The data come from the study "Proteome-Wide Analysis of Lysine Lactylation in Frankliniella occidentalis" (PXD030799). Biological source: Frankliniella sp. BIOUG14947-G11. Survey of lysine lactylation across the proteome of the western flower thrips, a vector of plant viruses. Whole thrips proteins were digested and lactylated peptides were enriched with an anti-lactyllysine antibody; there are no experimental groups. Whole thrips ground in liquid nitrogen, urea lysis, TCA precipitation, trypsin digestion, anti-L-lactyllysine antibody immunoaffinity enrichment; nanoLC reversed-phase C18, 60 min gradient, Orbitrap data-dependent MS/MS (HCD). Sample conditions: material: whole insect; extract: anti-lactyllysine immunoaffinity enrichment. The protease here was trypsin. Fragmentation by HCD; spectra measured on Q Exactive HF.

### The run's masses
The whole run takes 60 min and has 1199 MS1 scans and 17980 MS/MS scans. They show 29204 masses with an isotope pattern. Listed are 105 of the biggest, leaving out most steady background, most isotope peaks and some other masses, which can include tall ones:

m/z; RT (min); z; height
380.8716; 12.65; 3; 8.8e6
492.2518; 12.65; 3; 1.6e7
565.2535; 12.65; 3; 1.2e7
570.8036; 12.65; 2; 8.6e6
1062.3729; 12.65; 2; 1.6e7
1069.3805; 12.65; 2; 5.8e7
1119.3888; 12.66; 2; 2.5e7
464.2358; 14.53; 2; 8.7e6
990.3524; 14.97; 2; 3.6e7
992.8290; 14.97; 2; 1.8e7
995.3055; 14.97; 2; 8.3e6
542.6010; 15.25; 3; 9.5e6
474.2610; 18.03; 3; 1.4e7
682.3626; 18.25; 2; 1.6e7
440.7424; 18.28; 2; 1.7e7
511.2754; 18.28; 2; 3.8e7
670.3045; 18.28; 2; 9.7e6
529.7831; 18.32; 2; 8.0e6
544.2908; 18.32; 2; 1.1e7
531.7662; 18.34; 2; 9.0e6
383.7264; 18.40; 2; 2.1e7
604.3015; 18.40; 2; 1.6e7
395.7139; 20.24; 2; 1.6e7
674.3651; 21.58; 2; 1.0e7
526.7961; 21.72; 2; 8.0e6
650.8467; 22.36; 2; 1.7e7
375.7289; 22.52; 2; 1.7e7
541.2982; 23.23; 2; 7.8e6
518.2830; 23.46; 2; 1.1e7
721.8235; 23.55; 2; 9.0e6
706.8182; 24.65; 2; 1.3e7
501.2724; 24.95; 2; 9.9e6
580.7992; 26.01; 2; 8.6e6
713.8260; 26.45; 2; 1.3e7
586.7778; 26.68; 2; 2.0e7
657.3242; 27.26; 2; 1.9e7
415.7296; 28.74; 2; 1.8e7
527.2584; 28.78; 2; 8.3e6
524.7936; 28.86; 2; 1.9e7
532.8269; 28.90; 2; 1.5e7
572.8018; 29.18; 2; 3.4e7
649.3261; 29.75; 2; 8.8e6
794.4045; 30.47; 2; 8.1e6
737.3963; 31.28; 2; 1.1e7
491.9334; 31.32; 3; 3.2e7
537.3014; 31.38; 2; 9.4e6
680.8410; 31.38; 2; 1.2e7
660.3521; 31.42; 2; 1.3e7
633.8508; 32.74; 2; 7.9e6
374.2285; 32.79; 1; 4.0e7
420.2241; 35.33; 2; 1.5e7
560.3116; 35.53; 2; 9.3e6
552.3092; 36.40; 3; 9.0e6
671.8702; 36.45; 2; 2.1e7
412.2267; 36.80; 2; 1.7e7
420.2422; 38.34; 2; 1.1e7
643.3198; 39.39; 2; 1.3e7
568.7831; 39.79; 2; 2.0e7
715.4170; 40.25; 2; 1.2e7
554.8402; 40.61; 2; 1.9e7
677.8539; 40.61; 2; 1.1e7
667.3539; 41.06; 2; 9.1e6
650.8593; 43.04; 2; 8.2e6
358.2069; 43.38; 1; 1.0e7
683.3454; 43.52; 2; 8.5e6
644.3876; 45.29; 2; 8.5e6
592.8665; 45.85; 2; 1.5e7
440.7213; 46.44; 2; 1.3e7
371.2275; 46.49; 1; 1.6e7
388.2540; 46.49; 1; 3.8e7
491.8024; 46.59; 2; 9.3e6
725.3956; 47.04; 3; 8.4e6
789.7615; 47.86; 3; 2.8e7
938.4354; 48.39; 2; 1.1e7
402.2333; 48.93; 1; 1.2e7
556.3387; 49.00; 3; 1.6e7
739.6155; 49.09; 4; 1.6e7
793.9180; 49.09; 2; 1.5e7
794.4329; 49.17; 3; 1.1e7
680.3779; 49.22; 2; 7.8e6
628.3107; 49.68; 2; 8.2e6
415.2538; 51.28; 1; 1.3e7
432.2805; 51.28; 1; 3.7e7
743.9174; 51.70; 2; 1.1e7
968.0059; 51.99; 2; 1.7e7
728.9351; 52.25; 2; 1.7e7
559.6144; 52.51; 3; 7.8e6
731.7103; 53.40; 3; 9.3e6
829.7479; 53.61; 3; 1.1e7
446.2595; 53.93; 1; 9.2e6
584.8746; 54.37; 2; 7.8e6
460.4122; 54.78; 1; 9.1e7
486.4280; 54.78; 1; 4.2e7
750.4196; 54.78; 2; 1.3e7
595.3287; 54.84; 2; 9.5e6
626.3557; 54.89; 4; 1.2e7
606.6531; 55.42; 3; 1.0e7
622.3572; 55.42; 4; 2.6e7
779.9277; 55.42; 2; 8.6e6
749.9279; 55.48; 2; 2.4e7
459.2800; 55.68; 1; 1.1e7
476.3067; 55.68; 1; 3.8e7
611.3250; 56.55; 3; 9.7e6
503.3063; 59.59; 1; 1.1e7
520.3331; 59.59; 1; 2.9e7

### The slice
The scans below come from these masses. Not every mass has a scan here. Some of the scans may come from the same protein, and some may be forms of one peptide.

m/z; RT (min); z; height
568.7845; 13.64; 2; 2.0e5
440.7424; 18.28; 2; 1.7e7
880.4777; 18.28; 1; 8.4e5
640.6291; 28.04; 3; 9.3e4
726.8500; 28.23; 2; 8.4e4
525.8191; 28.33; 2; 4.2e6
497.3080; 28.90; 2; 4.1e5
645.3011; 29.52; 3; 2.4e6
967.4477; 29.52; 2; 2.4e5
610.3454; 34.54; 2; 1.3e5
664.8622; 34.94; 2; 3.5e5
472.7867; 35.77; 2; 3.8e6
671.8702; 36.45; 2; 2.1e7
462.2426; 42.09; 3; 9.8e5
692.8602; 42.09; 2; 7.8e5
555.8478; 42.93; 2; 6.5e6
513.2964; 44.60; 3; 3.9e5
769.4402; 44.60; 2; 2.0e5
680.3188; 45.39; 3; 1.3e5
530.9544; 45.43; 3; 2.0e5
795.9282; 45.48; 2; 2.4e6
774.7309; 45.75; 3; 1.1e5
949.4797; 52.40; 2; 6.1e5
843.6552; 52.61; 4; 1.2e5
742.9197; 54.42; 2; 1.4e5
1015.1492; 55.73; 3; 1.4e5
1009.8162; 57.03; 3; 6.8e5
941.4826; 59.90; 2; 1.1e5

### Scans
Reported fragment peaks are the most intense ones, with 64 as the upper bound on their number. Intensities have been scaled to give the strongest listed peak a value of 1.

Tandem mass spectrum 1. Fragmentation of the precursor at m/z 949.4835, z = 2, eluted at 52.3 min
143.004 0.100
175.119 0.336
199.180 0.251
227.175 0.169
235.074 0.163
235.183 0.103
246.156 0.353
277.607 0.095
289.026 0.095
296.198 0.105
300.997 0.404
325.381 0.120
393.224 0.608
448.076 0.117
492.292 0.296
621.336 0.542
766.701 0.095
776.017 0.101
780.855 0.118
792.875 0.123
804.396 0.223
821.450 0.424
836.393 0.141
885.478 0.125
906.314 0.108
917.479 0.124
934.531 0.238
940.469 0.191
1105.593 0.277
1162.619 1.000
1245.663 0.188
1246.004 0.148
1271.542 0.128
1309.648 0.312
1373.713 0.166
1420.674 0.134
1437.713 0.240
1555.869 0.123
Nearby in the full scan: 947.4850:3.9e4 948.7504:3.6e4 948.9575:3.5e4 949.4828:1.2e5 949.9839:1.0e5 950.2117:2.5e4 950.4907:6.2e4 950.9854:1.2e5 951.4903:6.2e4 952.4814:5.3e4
Fragment assignments: 175.119 y1; 246.156 y2; 393.224 y3; 492.292 y4; 621.336 y5; 227.175 b2; 296.198 b3-H2O; 199.180 a2; 940.469 prec-NH3++
Interpretation: LISM[+15.9949]QMGGN[+0.9840]LK[+86.0368]EVFAR via the M+1 peak
Chance of being right: 30%
Alternative assignments: LISM[+15.9949]Q[+0.9840]MGGNLK[+86.0368]EVFAR via the M+1 peak (5%)
Protein: arginine kinase (LOC113213340, A0A9C6WRU5, Frankliniella occidentalis), if the peptide is right

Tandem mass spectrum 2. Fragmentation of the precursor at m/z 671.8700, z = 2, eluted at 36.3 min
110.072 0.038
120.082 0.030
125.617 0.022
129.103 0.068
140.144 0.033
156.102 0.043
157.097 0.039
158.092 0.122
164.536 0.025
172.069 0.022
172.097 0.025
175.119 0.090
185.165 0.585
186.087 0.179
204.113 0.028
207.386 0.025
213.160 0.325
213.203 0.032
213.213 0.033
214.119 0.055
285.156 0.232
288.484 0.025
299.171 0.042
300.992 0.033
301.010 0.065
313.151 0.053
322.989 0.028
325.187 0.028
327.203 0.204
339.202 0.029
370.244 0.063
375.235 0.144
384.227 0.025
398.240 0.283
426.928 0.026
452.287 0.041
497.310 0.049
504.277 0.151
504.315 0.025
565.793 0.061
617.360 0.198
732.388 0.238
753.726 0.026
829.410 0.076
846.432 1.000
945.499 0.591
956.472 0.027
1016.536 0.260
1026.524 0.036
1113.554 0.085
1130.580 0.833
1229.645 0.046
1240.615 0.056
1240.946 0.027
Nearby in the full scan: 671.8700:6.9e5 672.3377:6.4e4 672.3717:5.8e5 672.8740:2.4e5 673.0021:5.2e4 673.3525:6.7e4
Fragment assignments: 175.119 y1; 375.235 y2; 504.277 y3; 617.360 y4; 732.388 y5; 846.432 y6; 945.499 y7; 1016.536 y8; 1130.580 y9; 565.793 y9++; 1229.645 y10; 213.160 b2; 327.203 b3; 398.240 b4; 497.310 b5; 158.092 y1-NH3; 829.410 y6-NH3; 1113.554 y9-NH3; 185.165 a2; 370.244 a4; 186.087 int(NA); 214.119 int(VN); 285.156 int(VNA); 384.227 int(VNAV)
Interpretation: LVNAVNDIEK[+72.0211]R
Chance of being right: 90%
Alternative assignments: none in contention
Protein: arginine kinase (LOC113213340, A0A9C6WRU5, Frankliniella occidentalis)

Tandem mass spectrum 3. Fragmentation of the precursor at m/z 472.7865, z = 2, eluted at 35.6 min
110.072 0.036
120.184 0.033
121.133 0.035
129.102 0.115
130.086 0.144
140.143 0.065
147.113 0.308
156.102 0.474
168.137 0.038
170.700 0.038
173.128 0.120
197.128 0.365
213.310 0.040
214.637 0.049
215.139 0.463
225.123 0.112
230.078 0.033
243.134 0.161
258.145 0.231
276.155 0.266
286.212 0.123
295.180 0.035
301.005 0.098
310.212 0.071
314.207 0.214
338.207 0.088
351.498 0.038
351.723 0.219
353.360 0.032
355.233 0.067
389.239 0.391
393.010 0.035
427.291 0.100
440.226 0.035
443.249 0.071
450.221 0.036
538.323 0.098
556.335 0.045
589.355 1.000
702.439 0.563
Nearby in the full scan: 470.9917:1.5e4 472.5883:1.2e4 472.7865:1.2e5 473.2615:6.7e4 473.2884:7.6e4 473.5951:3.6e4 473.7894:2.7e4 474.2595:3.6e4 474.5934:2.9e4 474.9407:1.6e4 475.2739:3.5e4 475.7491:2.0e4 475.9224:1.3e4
Fragment assignments: 147.113 y1; 276.155 y2; 389.239 y3; 589.355 y4; 295.180 y4++; 702.439 y5; 351.723 y5++; 243.134 b2; 556.335 b4; 129.102 y1-H2O; 130.086 y1-NH3; 258.145 y2-H2O; 225.123 b2-H2O; 338.207 b3-H2O; 538.323 b4-H2O; 215.139 a2; 286.212 int(IK[+72.0211]-CO); 314.207 int(IK[+72.0211]); 427.291 int(LIK[+72.0211]); 443.249 int(K[+72.0211]IE)
Interpretation: ELIK[+72.0211]IEK
Chance of being right: 75%
Alternative assignments: none in contention
Protein: arginine kinase (LOC113213340, A0A9C6WRU5, Frankliniella occidentalis), if the peptide is right

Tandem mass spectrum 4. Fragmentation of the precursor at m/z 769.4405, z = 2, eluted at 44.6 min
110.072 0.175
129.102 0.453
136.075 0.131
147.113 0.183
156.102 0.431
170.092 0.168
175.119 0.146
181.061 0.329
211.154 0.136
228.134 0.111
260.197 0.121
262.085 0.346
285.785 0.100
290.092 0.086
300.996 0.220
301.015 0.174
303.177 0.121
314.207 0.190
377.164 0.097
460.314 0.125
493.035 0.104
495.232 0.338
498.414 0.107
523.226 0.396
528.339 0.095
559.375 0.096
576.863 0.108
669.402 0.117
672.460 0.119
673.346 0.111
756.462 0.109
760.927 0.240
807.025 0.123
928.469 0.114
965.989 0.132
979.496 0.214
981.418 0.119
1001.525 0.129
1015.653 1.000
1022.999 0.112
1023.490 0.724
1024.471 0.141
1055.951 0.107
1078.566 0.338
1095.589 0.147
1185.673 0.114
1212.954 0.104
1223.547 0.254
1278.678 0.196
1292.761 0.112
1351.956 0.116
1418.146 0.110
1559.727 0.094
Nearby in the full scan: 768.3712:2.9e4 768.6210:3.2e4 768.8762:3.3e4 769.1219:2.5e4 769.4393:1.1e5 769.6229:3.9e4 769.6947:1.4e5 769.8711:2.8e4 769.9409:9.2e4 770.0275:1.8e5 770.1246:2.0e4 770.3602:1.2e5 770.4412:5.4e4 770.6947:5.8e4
Fragment assignments: 147.113 y1; 260.197 y2; 460.314 y3; 559.375 y4; 672.460 y5; 1015.653 y8; 576.863 y9++; 669.402 y11++; 523.226 b5; 979.496 b9; 1078.566 b10; 1278.678 b11; 129.102 y1-H2O; 495.232 a5; 760.927 prec-NH3++; 756.462 int(PVFLVK[+72.0211]); 110.072 Imm-H
Interpretation: AEANHPVFLVK[+72.0211]LK
Chance of being right: 90%
Alternative assignments: none in contention
Protein: Obscurin (KUF71_003942, A0AAE1GX65, Frankliniella fusca)

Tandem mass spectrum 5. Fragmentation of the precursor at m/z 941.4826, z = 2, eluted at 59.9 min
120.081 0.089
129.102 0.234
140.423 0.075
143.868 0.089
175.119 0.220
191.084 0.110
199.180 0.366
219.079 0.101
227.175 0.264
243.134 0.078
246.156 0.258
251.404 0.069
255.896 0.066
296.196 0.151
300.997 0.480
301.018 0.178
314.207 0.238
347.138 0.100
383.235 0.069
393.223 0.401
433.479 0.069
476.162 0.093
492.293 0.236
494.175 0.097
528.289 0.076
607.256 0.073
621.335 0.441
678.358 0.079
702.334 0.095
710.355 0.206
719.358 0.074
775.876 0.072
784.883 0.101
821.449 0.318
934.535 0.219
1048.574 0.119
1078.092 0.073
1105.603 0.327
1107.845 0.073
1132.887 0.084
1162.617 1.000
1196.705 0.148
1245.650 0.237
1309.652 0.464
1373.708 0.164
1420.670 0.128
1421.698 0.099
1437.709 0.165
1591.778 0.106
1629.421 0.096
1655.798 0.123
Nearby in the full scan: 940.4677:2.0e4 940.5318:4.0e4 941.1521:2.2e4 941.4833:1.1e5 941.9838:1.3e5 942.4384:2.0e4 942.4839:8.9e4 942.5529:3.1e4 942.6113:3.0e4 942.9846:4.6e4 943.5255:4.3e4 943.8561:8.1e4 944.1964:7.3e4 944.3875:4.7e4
Fragment assignments: 175.119 y1; 246.156 y2; 393.223 y3; 492.293 y4; 621.335 y5; 821.449 y6; 934.535 y7; 1048.574 y8; 1105.603 y9; 1162.617 y10; 1309.652 y11; 1437.709 y12; 719.358 y12++; 784.883 y13++; 1655.798 y14; 227.175 b2; 314.207 b3; 1245.650 y11-CH4SO; 1373.708 y12-CH4SO; 1420.670 y12-NH3; 710.355 y12-H2O++; 775.876 y13-H2O++; 1591.778 y14-CH4SO; 296.196 b3-H2O; 702.334 b6-H2O; 199.180 a2; 191.084 int(SM-CO); 219.079 int(SM); 347.138 int(SMQ); 494.175 int(SMQM[+15.9949]); 120.081 Imm-F
Interpretation: LISMQM[+15.9949]GGNLK[+72.0211]EVFAR
Chance of being right: 90%
Alternative assignments: none in contention
Protein: arginine kinase (LOC113213340, A0A9C6WRU5, Frankliniella occidentalis)

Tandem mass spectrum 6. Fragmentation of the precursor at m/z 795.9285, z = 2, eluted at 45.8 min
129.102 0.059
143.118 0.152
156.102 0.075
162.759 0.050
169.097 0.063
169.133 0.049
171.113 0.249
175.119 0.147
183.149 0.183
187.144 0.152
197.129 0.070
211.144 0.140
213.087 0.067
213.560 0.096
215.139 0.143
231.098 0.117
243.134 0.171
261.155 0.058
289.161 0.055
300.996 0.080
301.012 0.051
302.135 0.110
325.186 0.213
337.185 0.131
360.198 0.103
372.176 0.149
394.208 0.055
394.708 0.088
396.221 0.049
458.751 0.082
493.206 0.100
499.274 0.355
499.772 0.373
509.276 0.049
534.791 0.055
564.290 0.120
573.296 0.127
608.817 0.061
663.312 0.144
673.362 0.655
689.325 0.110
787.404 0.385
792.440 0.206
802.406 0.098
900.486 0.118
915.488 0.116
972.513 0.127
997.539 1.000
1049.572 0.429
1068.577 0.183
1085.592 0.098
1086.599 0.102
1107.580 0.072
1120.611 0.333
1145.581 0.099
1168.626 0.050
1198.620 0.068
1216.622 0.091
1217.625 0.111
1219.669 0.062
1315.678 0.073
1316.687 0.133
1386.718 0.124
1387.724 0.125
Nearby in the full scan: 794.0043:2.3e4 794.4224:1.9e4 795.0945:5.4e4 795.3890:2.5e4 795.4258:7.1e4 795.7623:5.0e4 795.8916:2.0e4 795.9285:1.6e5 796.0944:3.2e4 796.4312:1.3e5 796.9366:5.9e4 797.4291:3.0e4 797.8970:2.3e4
Fragment assignments: 175.119 y1; 792.440 y6; 1049.572 y8; 1120.611 y9; 1219.669 y10; 243.134 b2; 372.176 b3; 215.139 a2
Interpretation: LEEVAGK[+72.0211]YNLQVR
Chance of being right: 90%
Alternative assignments: none in contention
Protein: arginine kinase (LOC113213340, A0A9C6WRU5, Frankliniella occidentalis)

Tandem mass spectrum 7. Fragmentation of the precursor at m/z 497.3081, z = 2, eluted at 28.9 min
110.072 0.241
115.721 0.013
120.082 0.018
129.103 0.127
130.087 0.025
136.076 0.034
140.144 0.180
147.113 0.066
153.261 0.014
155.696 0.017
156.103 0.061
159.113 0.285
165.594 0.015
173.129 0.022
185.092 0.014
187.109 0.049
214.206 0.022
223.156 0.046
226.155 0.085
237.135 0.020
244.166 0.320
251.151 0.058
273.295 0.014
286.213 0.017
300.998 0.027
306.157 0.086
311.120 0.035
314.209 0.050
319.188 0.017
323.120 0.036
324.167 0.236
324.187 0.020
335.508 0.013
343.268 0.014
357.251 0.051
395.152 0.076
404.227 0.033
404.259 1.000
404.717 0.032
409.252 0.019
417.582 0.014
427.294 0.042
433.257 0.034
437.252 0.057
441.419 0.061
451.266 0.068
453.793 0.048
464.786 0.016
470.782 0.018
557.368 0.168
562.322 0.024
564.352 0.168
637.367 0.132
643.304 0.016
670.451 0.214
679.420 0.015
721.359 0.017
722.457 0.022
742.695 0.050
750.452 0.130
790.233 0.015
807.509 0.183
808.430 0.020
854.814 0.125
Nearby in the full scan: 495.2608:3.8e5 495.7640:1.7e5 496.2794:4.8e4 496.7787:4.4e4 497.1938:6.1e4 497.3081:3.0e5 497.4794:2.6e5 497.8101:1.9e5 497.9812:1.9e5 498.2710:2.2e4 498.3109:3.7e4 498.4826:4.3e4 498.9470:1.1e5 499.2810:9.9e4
Fragment assignments: 147.113 y1; 244.166 y2; 357.251 y3; 557.368 y4; 670.451 y5; 807.509 y6; 404.259 y6++; 453.793 y7++; 187.109 b2; 324.167 b3; 437.252 b4; 637.367 b5; 319.188 b5++; 750.452 b6; 129.103 y1-H2O; 130.087 y1-NH3; 226.155 y2-H2O; 306.157 b3-H2O; 159.113 a2; 722.457 a6; 223.156 int(HI-CO); 237.135 int(VH); 251.151 int(HI); 286.213 int(IK[+72.0211]-CO); 314.209 int(IK[+72.0211]); 427.294 int(IK[+72.0211]L); 451.266 int(HIK[+72.0211]); 564.352 int(HIK[+72.0211]L); 110.072 Imm-H
Interpretation: SVHIK[+72.0211]LPK
Chance of being right: 90%
Alternative assignments: none in contention
Protein: arginine kinase (LOC113213340, A0A9C6WRU5, Frankliniella occidentalis)

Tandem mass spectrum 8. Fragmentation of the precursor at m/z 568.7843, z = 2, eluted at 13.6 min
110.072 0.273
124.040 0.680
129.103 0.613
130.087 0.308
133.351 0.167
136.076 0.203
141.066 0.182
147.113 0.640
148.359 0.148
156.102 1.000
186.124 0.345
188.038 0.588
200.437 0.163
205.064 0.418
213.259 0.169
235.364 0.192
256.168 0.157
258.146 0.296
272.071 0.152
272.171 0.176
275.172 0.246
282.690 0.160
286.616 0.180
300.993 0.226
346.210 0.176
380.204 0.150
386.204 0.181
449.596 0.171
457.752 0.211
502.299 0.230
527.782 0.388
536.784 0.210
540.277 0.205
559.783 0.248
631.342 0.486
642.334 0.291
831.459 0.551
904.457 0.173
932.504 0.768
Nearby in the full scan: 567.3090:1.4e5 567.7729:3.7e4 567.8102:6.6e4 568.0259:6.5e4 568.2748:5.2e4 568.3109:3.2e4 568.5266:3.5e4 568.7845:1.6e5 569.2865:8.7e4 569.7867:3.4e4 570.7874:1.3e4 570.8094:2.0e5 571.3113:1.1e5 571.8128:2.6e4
Fragment assignments: 147.113 y1; 275.172 y2; 502.299 y4; 631.342 y5; 831.459 y6; 932.504 y7; 540.277 y8++; 205.064 b2; 129.103 y1-H2O; 130.087 y1-NH3; 258.146 y2-NH3; 386.204 y3-NH3; 457.752 y7-H2O++; 141.066 b2-CH4SO; 536.784 prec-CH4SO++; 559.783 prec-H2O++
Interpretation: GM[+15.9949]TK[+72.0211]EVQQK
Chance of being right: 90%
Alternative assignments: none in contention
Protein: arginine kinase (LOC113213340, A0A9C6WRU5, Frankliniella occidentalis)

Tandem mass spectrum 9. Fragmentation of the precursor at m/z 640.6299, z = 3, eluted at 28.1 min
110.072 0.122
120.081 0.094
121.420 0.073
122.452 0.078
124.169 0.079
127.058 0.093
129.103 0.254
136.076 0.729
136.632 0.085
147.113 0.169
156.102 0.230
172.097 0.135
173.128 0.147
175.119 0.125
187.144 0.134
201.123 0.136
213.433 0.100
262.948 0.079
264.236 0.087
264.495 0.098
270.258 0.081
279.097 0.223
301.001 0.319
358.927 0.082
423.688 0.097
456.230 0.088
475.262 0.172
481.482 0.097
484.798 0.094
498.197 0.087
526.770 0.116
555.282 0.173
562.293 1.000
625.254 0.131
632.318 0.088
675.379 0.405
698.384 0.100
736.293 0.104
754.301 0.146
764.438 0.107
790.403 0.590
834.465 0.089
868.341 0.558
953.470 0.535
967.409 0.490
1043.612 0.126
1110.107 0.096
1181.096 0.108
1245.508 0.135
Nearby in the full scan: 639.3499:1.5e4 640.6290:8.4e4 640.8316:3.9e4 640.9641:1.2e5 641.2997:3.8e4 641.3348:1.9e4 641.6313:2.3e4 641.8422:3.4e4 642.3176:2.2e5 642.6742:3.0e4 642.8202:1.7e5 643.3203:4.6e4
Fragment assignments: 175.119 y1; 475.262 y3; 562.293 y4; 675.379 y5; 790.403 y6; 953.470 y7; 526.770 y8++; 555.282 y9++; 625.254 b6; 754.301 b7; 868.341 b9; 967.409 b10; 1245.508 b12; 736.293 b7-H2O; 173.128 int(IS-CO); 201.123 int(IS); 279.097 int(YD); 110.072 Imm-H; 136.076 Imm-Y
Interpretation: GEHTEAEGGVYDISNK[+58.0055]R
Chance of being right: 75%
Alternative assignments: none in contention
Protein: arginine kinase (LOC113213340, A0A9C6WRU5, Frankliniella occidentalis), if the peptide is right

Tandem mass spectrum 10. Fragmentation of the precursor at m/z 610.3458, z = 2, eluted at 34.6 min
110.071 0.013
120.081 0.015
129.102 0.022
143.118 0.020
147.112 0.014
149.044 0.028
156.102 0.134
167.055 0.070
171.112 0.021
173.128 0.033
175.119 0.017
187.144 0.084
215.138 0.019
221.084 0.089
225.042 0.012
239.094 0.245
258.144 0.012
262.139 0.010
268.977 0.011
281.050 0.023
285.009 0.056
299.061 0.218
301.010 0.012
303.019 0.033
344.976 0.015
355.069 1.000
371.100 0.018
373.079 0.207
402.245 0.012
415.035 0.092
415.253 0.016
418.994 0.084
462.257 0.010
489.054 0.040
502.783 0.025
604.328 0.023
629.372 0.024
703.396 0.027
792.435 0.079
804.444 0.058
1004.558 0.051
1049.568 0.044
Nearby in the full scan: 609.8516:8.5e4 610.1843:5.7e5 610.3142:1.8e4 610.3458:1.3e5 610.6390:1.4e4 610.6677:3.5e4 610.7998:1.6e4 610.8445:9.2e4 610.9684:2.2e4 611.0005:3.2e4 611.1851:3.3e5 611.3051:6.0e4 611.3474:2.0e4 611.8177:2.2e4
Fragment assignments: 175.119 y1; 402.245 y3; 629.372 y5; 792.435 y6; 1049.568 y8; 171.112 b2; 143.118 a2
Interpretation: VAGK[+72.0211]YNLQVR
Chance of being right: 40%
Alternative assignments: none in contention
Protein: arginine kinase (LOC113213340, A0A9C6WRU5, Frankliniella occidentalis), if the peptide is right

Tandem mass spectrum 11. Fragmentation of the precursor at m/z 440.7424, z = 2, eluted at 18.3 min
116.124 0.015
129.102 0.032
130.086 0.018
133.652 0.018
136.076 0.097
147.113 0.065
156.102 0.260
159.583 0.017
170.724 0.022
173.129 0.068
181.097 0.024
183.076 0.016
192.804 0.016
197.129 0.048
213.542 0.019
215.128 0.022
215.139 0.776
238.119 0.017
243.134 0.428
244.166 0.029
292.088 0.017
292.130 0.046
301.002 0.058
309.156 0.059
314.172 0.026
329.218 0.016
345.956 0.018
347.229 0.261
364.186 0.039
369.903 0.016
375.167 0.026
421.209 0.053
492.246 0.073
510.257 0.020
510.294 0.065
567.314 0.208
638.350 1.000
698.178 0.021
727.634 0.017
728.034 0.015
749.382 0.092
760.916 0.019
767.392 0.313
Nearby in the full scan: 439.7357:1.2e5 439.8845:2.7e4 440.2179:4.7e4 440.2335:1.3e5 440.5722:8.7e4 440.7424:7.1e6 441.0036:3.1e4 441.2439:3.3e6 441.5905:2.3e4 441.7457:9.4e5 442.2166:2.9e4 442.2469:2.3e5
Fragment assignments: 147.113 y1; 347.229 y2; 510.294 y3; 567.314 y4; 638.350 y5; 767.392 y6; 243.134 b2; 314.172 b3; 129.102 y1-H2O; 130.086 y1-NH3; 329.218 y2-H2O; 749.382 y6-H2O; 215.139 a2; 292.130 int(AGY); 364.186 int(YK[+72.0211]); 421.209 int(GYK[+72.0211]); 492.246 int(AGYK[+72.0211]); 136.076 Imm-Y
Interpretation: LEAGYK[+72.0211]K
Chance of being right: 90%
Alternative assignments: none in contention
Protein: arginine kinase (LOC113213340, A0A9C6WRU5, Frankliniella occidentalis)

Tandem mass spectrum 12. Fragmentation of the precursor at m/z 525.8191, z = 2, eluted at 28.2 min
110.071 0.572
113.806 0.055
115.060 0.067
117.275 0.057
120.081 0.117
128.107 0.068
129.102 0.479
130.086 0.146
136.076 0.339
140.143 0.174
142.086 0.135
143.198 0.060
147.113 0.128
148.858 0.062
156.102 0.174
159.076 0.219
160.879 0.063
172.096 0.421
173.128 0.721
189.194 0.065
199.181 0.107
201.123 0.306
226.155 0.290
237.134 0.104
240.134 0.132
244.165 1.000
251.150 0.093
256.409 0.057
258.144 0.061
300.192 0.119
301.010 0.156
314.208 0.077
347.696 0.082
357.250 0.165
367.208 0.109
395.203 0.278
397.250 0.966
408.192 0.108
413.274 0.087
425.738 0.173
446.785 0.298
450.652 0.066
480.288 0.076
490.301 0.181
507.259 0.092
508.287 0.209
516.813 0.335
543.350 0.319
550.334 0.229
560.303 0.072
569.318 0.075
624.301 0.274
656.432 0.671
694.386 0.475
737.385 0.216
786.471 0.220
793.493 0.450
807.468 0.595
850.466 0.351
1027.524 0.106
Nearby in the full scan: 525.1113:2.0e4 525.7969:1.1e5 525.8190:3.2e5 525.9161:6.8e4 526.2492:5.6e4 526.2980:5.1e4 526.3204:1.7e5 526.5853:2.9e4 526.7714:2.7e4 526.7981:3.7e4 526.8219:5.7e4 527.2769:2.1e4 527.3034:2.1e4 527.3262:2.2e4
Against scan 7, this peptide measures about 57.02 Da heavier. The peaks in common include scan 7's y1, y2 and y3. Shifted by that mass, divided by the ion's charge: that scan's b5 to 694.386 (b6 here), b5++ to 347.696 (b6++ here), b6 to 807.468 (b7 here).
Fragment assignments: 147.113 y1; 244.165 y2; 357.250 y3; 543.350 y4; 656.432 y5; 793.493 y6; 397.250 y6++; 446.785 y7++; 490.301 y8++; 159.076 b2; 258.144 b3; 395.203 b4; 508.287 b5; 694.386 b6; 347.696 b6++; 807.468 b7; 129.102 y1-H2O; 130.086 y1-NH3; 226.155 y2-H2O; 240.134 b3-H2O; 367.208 a4; 516.813 prec-H2O++; 237.134 int(VH); 251.150 int(HI); 300.192 int(IK[+58.0055]); 413.274 int(IK[+58.0055]L); 550.334 int(HIK[+58.0055]L); 110.071 Imm-H
Interpretation: ASVHIK[+58.0055]LPK
Chance of being right: 75%
Alternative assignments: none in contention
Protein: arginine kinase (LOC113213340, A0A9C6WRU5, Frankliniella occidentalis), if the peptide is right

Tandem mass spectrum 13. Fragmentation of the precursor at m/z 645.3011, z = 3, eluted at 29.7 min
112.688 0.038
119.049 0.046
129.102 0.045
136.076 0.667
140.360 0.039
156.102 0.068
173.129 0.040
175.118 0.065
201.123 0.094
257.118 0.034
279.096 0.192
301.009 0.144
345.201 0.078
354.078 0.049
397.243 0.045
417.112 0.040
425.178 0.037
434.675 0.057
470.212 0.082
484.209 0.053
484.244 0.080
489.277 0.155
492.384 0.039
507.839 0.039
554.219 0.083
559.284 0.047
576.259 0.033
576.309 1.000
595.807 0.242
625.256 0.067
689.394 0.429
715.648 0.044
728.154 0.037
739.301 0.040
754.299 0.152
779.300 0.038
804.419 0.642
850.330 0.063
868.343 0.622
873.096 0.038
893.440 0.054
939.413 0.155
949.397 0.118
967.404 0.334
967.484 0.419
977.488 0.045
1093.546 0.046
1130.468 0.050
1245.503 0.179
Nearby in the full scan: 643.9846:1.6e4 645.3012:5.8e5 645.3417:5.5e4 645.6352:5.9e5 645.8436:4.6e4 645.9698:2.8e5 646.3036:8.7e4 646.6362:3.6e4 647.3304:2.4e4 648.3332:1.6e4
Fragment assignments: 175.118 y1; 489.277 y3; 576.309 y4; 689.394 y5; 345.201 y5++; 804.419 y6; 967.484 y7; 484.244 y7++; 425.178 b4; 554.219 b5; 625.256 b6; 754.299 b7; 868.343 b9; 434.675 b9++; 967.404 b10; 484.209 b10++; 1130.468 b11; 1245.503 b12; 559.284 y4-NH3; 850.330 b9-H2O; 949.397 b10-H2O; 939.413 a10; 173.129 int(IS-CO); 201.123 int(IS); 279.096 int(YD); 136.076 Imm-Y
Interpretation: GEHTEAEGGVYDISNK[+72.0211]R
Chance of being right: 90%
Alternative assignments: none in contention
Protein: arginine kinase (LOC113213340, A0A9C6WRU5, Frankliniella occidentalis)

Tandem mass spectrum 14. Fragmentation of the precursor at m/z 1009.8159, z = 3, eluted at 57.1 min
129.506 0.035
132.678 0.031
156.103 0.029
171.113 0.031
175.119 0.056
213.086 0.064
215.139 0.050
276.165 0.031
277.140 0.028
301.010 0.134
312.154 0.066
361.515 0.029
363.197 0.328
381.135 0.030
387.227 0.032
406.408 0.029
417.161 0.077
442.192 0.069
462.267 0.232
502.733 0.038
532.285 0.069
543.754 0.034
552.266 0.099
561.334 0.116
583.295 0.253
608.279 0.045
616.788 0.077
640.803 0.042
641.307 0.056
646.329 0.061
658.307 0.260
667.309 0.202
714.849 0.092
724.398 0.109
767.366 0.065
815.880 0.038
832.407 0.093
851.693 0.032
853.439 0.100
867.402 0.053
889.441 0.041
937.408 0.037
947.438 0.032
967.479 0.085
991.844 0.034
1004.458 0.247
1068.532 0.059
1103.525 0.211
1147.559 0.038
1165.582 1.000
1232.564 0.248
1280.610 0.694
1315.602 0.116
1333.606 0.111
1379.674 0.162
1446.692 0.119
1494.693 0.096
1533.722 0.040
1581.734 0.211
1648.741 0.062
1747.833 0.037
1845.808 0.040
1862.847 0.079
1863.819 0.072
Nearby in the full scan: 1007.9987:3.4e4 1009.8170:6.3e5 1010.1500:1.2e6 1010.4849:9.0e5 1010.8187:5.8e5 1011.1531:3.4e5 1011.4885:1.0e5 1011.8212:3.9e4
Fragment assignments: 175.119 y1; 276.165 y2; 363.197 y3; 462.267 y4; 561.334 y5; 724.398 y6; 853.439 y7; 967.479 y8; 1068.532 y9; 1165.582 y10; 583.295 y10++; 1280.610 y11; 640.803 y11++; 1379.674 y12; 1494.693 y13; 1581.734 y14; 532.285 b4; 646.329 b5; 832.407 b6; 889.441 b7; 1004.458 b8; 502.733 b8++; 1103.525 b9; 552.266 b9++; 1232.564 b10; 616.788 b10++; 1333.606 b11; 667.309 b11++; 1446.692 b12; 1533.722 b13; 767.366 b13++; 1648.741 b14; 1747.833 b15; 1862.847 b16; 1147.559 y10-H2O; 543.754 b9-NH3++; 608.279 b10-NH3++; 1315.602 b11-H2O; 658.307 b11-H2O++; 714.849 b12-H2O++; 815.880 b14-H2O++; 1845.808 b16-NH3; 213.086 int(DP); 215.139 int(TL); 312.154 int(VDP); 417.161 int(SDVD); 442.192 int(PTNE); 641.307 y11++ isotope
Interpretation: HPPK[+72.0211]NWGDVETLSDVDPTNEYVVSTR
Chance of being right: 90%
Alternative assignments: none in contention
Protein: arginine kinase (LOC113213340, A0A9C6WRU5, Frankliniella occidentalis)

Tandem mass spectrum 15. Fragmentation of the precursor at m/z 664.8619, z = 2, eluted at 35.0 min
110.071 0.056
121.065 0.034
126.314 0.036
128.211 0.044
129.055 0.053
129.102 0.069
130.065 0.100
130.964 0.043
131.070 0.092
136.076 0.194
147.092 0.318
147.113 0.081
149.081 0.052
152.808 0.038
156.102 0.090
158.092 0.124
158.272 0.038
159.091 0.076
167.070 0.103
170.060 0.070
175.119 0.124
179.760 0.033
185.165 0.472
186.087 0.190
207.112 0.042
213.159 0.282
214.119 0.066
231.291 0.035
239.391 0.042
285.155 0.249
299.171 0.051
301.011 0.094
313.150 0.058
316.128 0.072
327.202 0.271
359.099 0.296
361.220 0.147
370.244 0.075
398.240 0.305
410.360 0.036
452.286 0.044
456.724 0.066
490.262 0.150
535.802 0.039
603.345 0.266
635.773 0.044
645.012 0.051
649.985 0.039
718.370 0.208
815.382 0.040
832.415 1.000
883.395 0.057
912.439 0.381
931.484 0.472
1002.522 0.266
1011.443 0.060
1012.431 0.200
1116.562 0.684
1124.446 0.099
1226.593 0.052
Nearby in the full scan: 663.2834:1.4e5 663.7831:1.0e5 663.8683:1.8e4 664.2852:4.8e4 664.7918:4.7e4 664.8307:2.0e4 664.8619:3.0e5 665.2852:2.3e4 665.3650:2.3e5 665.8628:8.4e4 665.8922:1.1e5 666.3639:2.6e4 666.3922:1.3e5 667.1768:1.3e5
Against scan 2, the neutral mass is about 14.02 Da lighter. Recurring here: that scan's b2, b3, b4 and y1. Moved by the same mass: that scan's y2 to 361.220, y3 to 490.262, y4 to 603.345, y5 to 718.370, y6 to 832.415.
Fragment assignments: 175.119 y1; 361.220 y2; 490.262 y3; 603.345 y4; 718.370 y5; 832.415 y6; 931.484 y7; 1002.522 y8; 1116.562 y9; 213.159 b2; 327.202 b3; 398.240 b4; 158.092 y1-NH3; 815.382 y6-NH3; 185.165 a2; 370.244 a4; 186.087 int(NA); 214.119 int(VN); 285.155 int(VNA)
Interpretation: LVNAVNDIEK[+58.0055]R
Chance of being right: 75%
Alternative assignments: none in contention
Protein: arginine kinase (LOC113213340, A0A9C6WRU5, Frankliniella occidentalis), if the peptide is right

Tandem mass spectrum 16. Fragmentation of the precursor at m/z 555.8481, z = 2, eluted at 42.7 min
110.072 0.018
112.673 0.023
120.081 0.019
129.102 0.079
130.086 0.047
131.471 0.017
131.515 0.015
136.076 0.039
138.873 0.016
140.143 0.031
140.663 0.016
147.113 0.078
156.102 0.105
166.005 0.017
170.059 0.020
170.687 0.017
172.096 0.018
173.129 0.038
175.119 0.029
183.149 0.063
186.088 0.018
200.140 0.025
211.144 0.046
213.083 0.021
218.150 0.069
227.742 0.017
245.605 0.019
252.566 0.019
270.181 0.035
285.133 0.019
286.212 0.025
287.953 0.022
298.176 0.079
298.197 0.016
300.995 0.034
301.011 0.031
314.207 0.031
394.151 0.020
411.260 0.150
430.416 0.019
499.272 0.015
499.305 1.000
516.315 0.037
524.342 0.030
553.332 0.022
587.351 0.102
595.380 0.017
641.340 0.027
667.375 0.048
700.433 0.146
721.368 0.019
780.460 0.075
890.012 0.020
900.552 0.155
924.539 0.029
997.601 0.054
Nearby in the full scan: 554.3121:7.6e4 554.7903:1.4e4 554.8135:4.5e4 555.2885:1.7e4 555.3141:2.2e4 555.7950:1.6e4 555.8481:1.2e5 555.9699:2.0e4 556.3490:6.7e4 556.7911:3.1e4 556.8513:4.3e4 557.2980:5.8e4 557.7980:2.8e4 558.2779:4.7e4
Fragment assignments: 147.113 y1; 218.150 y2; 516.315 y5; 587.351 y6; 700.433 y7; 900.552 y8; 997.601 y9; 499.305 y9++; 211.144 b2; 411.260 b3; 524.342 b4; 595.380 b5; 298.197 b5++; 780.460 b7; 129.102 y1-H2O; 130.086 y1-NH3; 200.140 y2-H2O; 314.207 y3-NH3; 183.149 a2; 186.088 int(AN); 270.181 int(PK[+72.0211]-CO); 298.176 int(PK[+72.0211]); 553.332 int(PK[+72.0211]LAA); 667.375 int(PK[+72.0211]LAAN)
Interpretation: LPK[+72.0211]LAANLAK
Chance of being right: 90%
Alternative assignments: none in contention
Protein: arginine kinase (LOC113213340, A0A9C6WRU5, Frankliniella occidentalis)

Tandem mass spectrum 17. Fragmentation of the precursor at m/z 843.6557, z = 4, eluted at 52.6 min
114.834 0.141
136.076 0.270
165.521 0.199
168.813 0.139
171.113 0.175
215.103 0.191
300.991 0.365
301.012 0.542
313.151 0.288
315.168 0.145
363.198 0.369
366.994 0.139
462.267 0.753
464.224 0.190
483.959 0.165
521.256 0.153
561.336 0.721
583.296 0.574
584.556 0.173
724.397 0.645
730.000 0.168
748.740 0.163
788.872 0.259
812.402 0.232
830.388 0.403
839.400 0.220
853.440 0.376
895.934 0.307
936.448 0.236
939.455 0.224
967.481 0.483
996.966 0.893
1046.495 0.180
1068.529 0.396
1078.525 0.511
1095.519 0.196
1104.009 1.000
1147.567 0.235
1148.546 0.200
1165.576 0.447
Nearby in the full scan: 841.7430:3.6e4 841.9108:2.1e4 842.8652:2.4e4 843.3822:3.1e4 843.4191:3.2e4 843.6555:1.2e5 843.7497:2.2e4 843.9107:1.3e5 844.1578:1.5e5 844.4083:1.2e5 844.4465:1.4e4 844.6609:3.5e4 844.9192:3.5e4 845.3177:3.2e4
Relative to scan 14, the neutral mass is about 344.17 Da heavier. Shared peaks include scan 14's y4, y5, y6, y7, y8, y9, y10 and y10++. Moved by the same mass, divided by the ion's charge: that scan's b10++ to 788.872 (b13++ here), b11++ to 839.400 (b14++ here), b13++ to 939.455 (b16++ here).
Fragment assignments: 363.198 y3; 462.267 y4; 561.336 y5; 724.397 y6; 853.440 y7; 967.481 y8; 1068.529 y9; 1165.576 y10; 583.296 y10++; 788.872 b13++; 839.400 b14++; 895.934 b15++; 939.455 b16++; 996.966 b17++; 1046.495 b18++; 1104.009 b19++; 1147.567 y10-H2O; 1148.546 y10-NH3; 464.224 b4-H2O; 830.388 b14-H2O++; 215.103 int(DV); 313.151 int(PTN); 315.168 int(K[+72.0211]N); 136.076 Imm-Y
Interpretation: TDKHPPK[+72.0211]NWGDVETLSDVDPTNEYVVSTR
Chance of being right: 75%
Alternative assignments: TDK[+72.0211]HPPKNWGDVETLSDVDPTNEYVVSTR (10%)
Positional isomers that this scan does not fully resolve.
Protein: arginine kinase (LOC113213340, A0A9C6WRU5, Frankliniella occidentalis), if the peptide is right

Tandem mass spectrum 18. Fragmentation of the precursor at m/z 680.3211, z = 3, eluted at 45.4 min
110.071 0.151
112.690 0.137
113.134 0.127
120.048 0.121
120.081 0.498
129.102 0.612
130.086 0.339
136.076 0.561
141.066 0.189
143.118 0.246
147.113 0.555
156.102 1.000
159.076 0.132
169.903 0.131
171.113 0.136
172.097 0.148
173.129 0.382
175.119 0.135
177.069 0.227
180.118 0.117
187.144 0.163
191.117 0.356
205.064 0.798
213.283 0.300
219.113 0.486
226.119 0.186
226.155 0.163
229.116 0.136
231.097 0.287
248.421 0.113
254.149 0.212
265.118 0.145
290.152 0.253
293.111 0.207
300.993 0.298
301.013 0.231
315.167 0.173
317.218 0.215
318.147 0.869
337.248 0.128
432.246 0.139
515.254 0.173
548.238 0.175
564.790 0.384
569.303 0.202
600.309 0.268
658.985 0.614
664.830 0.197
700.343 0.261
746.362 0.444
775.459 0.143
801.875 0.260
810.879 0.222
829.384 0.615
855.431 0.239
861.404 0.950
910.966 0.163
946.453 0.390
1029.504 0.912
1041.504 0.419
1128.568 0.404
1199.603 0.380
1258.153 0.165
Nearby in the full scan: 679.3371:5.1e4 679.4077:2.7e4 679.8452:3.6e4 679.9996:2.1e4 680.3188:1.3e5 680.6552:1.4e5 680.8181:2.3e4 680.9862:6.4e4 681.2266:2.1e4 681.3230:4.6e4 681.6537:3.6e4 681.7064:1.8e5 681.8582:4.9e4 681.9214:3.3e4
Fragment assignments: 147.113 y1; 317.218 y3; 432.246 y4; 569.303 y5; 700.343 y6; 829.384 y7; 1029.504 y8; 515.254 y8++; 1128.568 y9; 564.790 y9++; 1199.603 y10; 600.309 y10++; 664.830 y11++; 746.362 y12++; 810.879 y13++; 861.404 y14++; 946.453 y16++; 205.064 b2; 318.147 b3; 548.238 b5; 129.102 y1-H2O; 130.086 y1-NH3; 801.875 y13-H2O++; 141.066 b2-CH4SO; 254.149 b3-CH4SO; 120.048 a1; 177.069 a2; 290.152 a3; 658.985 prec-CH4SO+++; 143.118 int(GL-CO); 171.113 int(GL); 231.097 int(TE); 265.118 int(EY-CO); 293.111 int(EY); 110.071 Imm-H; 136.076 Imm-Y
Interpretation: M[+15.9949]GLTEYEAVK[+72.0211]EMHDGIK
Chance of being right: 90%
Alternative assignments: none in contention
Protein: arginine kinase (LOC113213340, A0A9C6WRU5, Frankliniella occidentalis)

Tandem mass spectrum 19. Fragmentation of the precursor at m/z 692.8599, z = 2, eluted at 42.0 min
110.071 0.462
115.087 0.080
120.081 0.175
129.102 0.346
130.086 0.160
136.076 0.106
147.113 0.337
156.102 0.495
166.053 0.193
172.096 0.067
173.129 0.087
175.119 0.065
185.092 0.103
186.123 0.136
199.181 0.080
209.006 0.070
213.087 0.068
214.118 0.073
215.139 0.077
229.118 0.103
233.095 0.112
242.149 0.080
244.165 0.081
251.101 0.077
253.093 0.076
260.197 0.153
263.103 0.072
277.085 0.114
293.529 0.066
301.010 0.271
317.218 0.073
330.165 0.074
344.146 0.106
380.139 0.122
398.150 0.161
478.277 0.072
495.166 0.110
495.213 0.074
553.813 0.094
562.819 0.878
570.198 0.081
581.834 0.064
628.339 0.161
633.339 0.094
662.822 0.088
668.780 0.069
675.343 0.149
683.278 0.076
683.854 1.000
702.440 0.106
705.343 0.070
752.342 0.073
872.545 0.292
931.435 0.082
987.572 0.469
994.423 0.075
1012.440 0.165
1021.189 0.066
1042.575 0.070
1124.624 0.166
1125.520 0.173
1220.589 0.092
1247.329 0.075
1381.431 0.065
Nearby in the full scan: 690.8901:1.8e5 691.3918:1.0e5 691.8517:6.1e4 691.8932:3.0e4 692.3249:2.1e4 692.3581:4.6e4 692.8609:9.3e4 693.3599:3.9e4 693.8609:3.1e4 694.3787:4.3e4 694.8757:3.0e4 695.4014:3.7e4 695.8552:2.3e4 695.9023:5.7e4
Fragment assignments: 147.113 y1; 260.197 y2; 702.440 y5; 872.545 y7; 987.572 y8; 1124.624 y9; 562.819 y9++; 628.339 y10++; 398.150 b3; 570.198 b5; 683.278 b6; 1012.440 b8; 1125.520 b9; 129.102 y1-H2O; 130.086 y1-NH3; 553.813 y9-H2O++; 380.139 b3-H2O; 495.166 b4-H2O; 994.423 b8-H2O; 1220.589 b10-H2O; 233.095 a2; 683.854 prec-H2O++; 253.093 int(HD); 330.165 int(K[+72.0211]E); 110.071 Imm-H
Interpretation: EMHDGIK[+72.0211]ELIK
Chance of being right: 90%
Alternative assignments: none in contention
Protein: arginine kinase (LOC113213340, A0A9C6WRU5, Frankliniella occidentalis)

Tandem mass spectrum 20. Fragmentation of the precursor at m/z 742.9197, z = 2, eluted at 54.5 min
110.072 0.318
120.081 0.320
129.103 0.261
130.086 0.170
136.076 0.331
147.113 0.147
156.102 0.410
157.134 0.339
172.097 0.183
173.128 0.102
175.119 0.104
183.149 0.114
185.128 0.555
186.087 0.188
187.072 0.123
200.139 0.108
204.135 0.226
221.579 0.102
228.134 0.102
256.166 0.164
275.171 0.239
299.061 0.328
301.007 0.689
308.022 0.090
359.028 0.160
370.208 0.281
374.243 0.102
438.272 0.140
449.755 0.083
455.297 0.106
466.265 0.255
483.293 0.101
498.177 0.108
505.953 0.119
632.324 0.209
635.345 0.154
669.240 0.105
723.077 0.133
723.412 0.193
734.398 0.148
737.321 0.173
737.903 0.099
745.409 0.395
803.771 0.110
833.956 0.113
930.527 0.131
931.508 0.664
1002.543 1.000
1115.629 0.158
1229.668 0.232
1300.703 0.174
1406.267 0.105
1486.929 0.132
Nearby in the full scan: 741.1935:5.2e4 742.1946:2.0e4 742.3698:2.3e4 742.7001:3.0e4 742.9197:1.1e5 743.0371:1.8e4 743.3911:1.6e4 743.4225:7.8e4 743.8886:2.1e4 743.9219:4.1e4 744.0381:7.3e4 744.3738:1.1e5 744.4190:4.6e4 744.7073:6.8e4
Fragment assignments: 147.113 y1; 204.135 y2; 275.171 y3; 374.243 y4; 632.324 y6; 745.409 y7; 931.508 y8; 1002.543 y9; 1115.629 y10; 1229.668 y11; 1300.703 y12; 185.128 b2; 256.166 b3; 370.208 b4; 483.293 b5; 129.103 y1-H2O; 130.086 y1-NH3; 157.134 a2; 455.297 a5; 734.398 prec-NH3++; 186.087 int(AN); 200.139 int(NL-CO); 228.134 int(NL)
Interpretation: LAANLAK[+58.0055]LEEVAGK
Chance of being right: 75%
Alternative assignments: none in contention
Protein: arginine kinase (LOC113213340, A0A9C6WRU5, Frankliniella occidentalis), if the peptide is right

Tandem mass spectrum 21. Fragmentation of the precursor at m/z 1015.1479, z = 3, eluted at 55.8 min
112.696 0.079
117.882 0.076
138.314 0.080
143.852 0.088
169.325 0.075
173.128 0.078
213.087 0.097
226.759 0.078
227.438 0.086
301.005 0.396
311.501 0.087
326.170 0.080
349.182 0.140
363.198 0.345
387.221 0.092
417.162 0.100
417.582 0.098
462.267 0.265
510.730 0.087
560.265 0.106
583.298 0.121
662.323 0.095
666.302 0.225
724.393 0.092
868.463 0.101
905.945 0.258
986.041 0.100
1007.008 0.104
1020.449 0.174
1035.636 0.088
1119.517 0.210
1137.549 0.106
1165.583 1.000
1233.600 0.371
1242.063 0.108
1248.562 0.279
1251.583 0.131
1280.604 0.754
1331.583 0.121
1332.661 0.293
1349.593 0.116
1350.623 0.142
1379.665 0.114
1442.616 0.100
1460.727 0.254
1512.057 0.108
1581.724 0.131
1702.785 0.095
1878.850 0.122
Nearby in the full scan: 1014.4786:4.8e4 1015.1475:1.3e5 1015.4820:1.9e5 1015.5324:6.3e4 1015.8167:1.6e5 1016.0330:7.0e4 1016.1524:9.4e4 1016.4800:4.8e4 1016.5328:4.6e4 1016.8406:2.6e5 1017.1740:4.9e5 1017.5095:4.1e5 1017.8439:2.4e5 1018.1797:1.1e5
Fragment assignments: 363.198 y3; 462.267 y4; 724.393 y6; 1165.583 y10; 583.298 y10++; 1280.604 y11; 1379.665 y12; 1581.724 y14; 1331.583 b11-NH3; 666.302 b11-NH3++; 387.221 int(VVST); 417.162 int(SDVD)
Interpretation: HPPK[+86.0368]N[+0.9840]WGDVETLSDVDPTNEYVVSTR via the M+1 peak
Chance of being right: 35%
Alternative assignments: none in contention
Protein: arginine kinase (LOC113213340, A0A9C6WRU5, Frankliniella occidentalis), if the peptide is right

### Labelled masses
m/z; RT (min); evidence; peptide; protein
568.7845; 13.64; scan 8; GM[+15.9949]TK[+72.0211]EVQQK; arginine kinase (A0A9C6WRU5)
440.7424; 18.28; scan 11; LEAGYK[+72.0211]K; arginine kinase (A0A9C6WRU5)
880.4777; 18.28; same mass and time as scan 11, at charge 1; LEAGYK[+72.0211]K; arginine kinase (A0A9C6WRU5)
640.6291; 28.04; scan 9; GEHTEAEGGVYDISNK[+58.0055]R (uncertain); arginine kinase (A0A9C6WRU5), if the peptide is right
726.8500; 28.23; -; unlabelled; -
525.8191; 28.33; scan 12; ASVHIK[+58.0055]LPK (uncertain); arginine kinase (A0A9C6WRU5), if the peptide is right
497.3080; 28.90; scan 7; SVHIK[+72.0211]LPK; arginine kinase (A0A9C6WRU5)
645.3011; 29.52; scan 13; GEHTEAEGGVYDISNK[+72.0211]R; arginine kinase (A0A9C6WRU5)
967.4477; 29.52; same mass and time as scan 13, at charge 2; GEHTEAEGGVYDISNK[+72.0211]R; arginine kinase (A0A9C6WRU5)
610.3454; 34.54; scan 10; VAGK[+72.0211]YNLQVR (only a guess); arginine kinase (A0A9C6WRU5), if the peptide is right
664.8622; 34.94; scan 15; LVNAVNDIEK[+58.0055]R (uncertain); arginine kinase (A0A9C6WRU5), if the peptide is right
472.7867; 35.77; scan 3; ELIK[+72.0211]IEK (uncertain); arginine kinase (A0A9C6WRU5), if the peptide is right
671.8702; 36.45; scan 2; LVNAVNDIEK[+72.0211]R; arginine kinase (A0A9C6WRU5)
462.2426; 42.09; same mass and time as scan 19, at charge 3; EMHDGIK[+72.0211]ELIK; arginine kinase (A0A9C6WRU5)
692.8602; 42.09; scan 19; EMHDGIK[+72.0211]ELIK; arginine kinase (A0A9C6WRU5)
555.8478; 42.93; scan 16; LPK[+72.0211]LAANLAK; arginine kinase (A0A9C6WRU5)
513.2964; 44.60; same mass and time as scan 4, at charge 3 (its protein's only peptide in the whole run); AEANHPVFLVK[+72.0211]LK; Obscurin (A0AAE1GX65) (rests on one peptide)
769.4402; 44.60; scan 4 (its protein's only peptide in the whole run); AEANHPVFLVK[+72.0211]LK; Obscurin (A0AAE1GX65) (rests on one peptide)
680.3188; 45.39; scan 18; M[+15.9949]GLTEYEAVK[+72.0211]EMHDGIK; arginine kinase (A0A9C6WRU5)
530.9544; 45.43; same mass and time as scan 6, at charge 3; LEEVAGK[+72.0211]YNLQVR; arginine kinase (A0A9C6WRU5)
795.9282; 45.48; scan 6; LEEVAGK[+72.0211]YNLQVR; arginine kinase (A0A9C6WRU5)
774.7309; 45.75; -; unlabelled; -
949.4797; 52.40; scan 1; LISM[+15.9949]QMGGN[+0.9840]LK[+86.0368]EVFAR via the M+1 peak (only a guess); arginine kinase (A0A9C6WRU5), if the peptide is right
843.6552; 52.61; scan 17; TDKHPPK[+72.0211]NWGDVETLSDVDPTNEYVVSTR (uncertain); arginine kinase (A0A9C6WRU5), if the peptide is right
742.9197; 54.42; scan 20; LAANLAK[+58.0055]LEEVAGK (uncertain); arginine kinase (A0A9C6WRU5), if the peptide is right
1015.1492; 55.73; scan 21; HPPK[+86.0368]N[+0.9840]WGDVETLSDVDPTNEYVVSTR via the M+1 peak (only a guess); arginine kinase (A0A9C6WRU5), if the peptide is right
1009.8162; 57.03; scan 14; HPPK[+72.0211]NWGDVETLSDVDPTNEYVVSTR; arginine kinase (A0A9C6WRU5)
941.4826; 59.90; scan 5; LISMQM[+15.9949]GGNLK[+72.0211]EVFAR; arginine kinase (A0A9C6WRU5)

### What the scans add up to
- Scans 2, 5, 6, 7, 8, 11, 13, 14, 16, 18 and 19: 11 peptides of arginine kinase (LOC113213340, A0A9C6WRU5, Frankliniella occidentalis). These scans cover residues 39-45, 127-152, 200-208, 258-284, 310-337, 341-357 and 359-379 of its 384 residues. Scans 1, 3, 9, 10, 12, 15, 17, 20 and 21 may belong here too.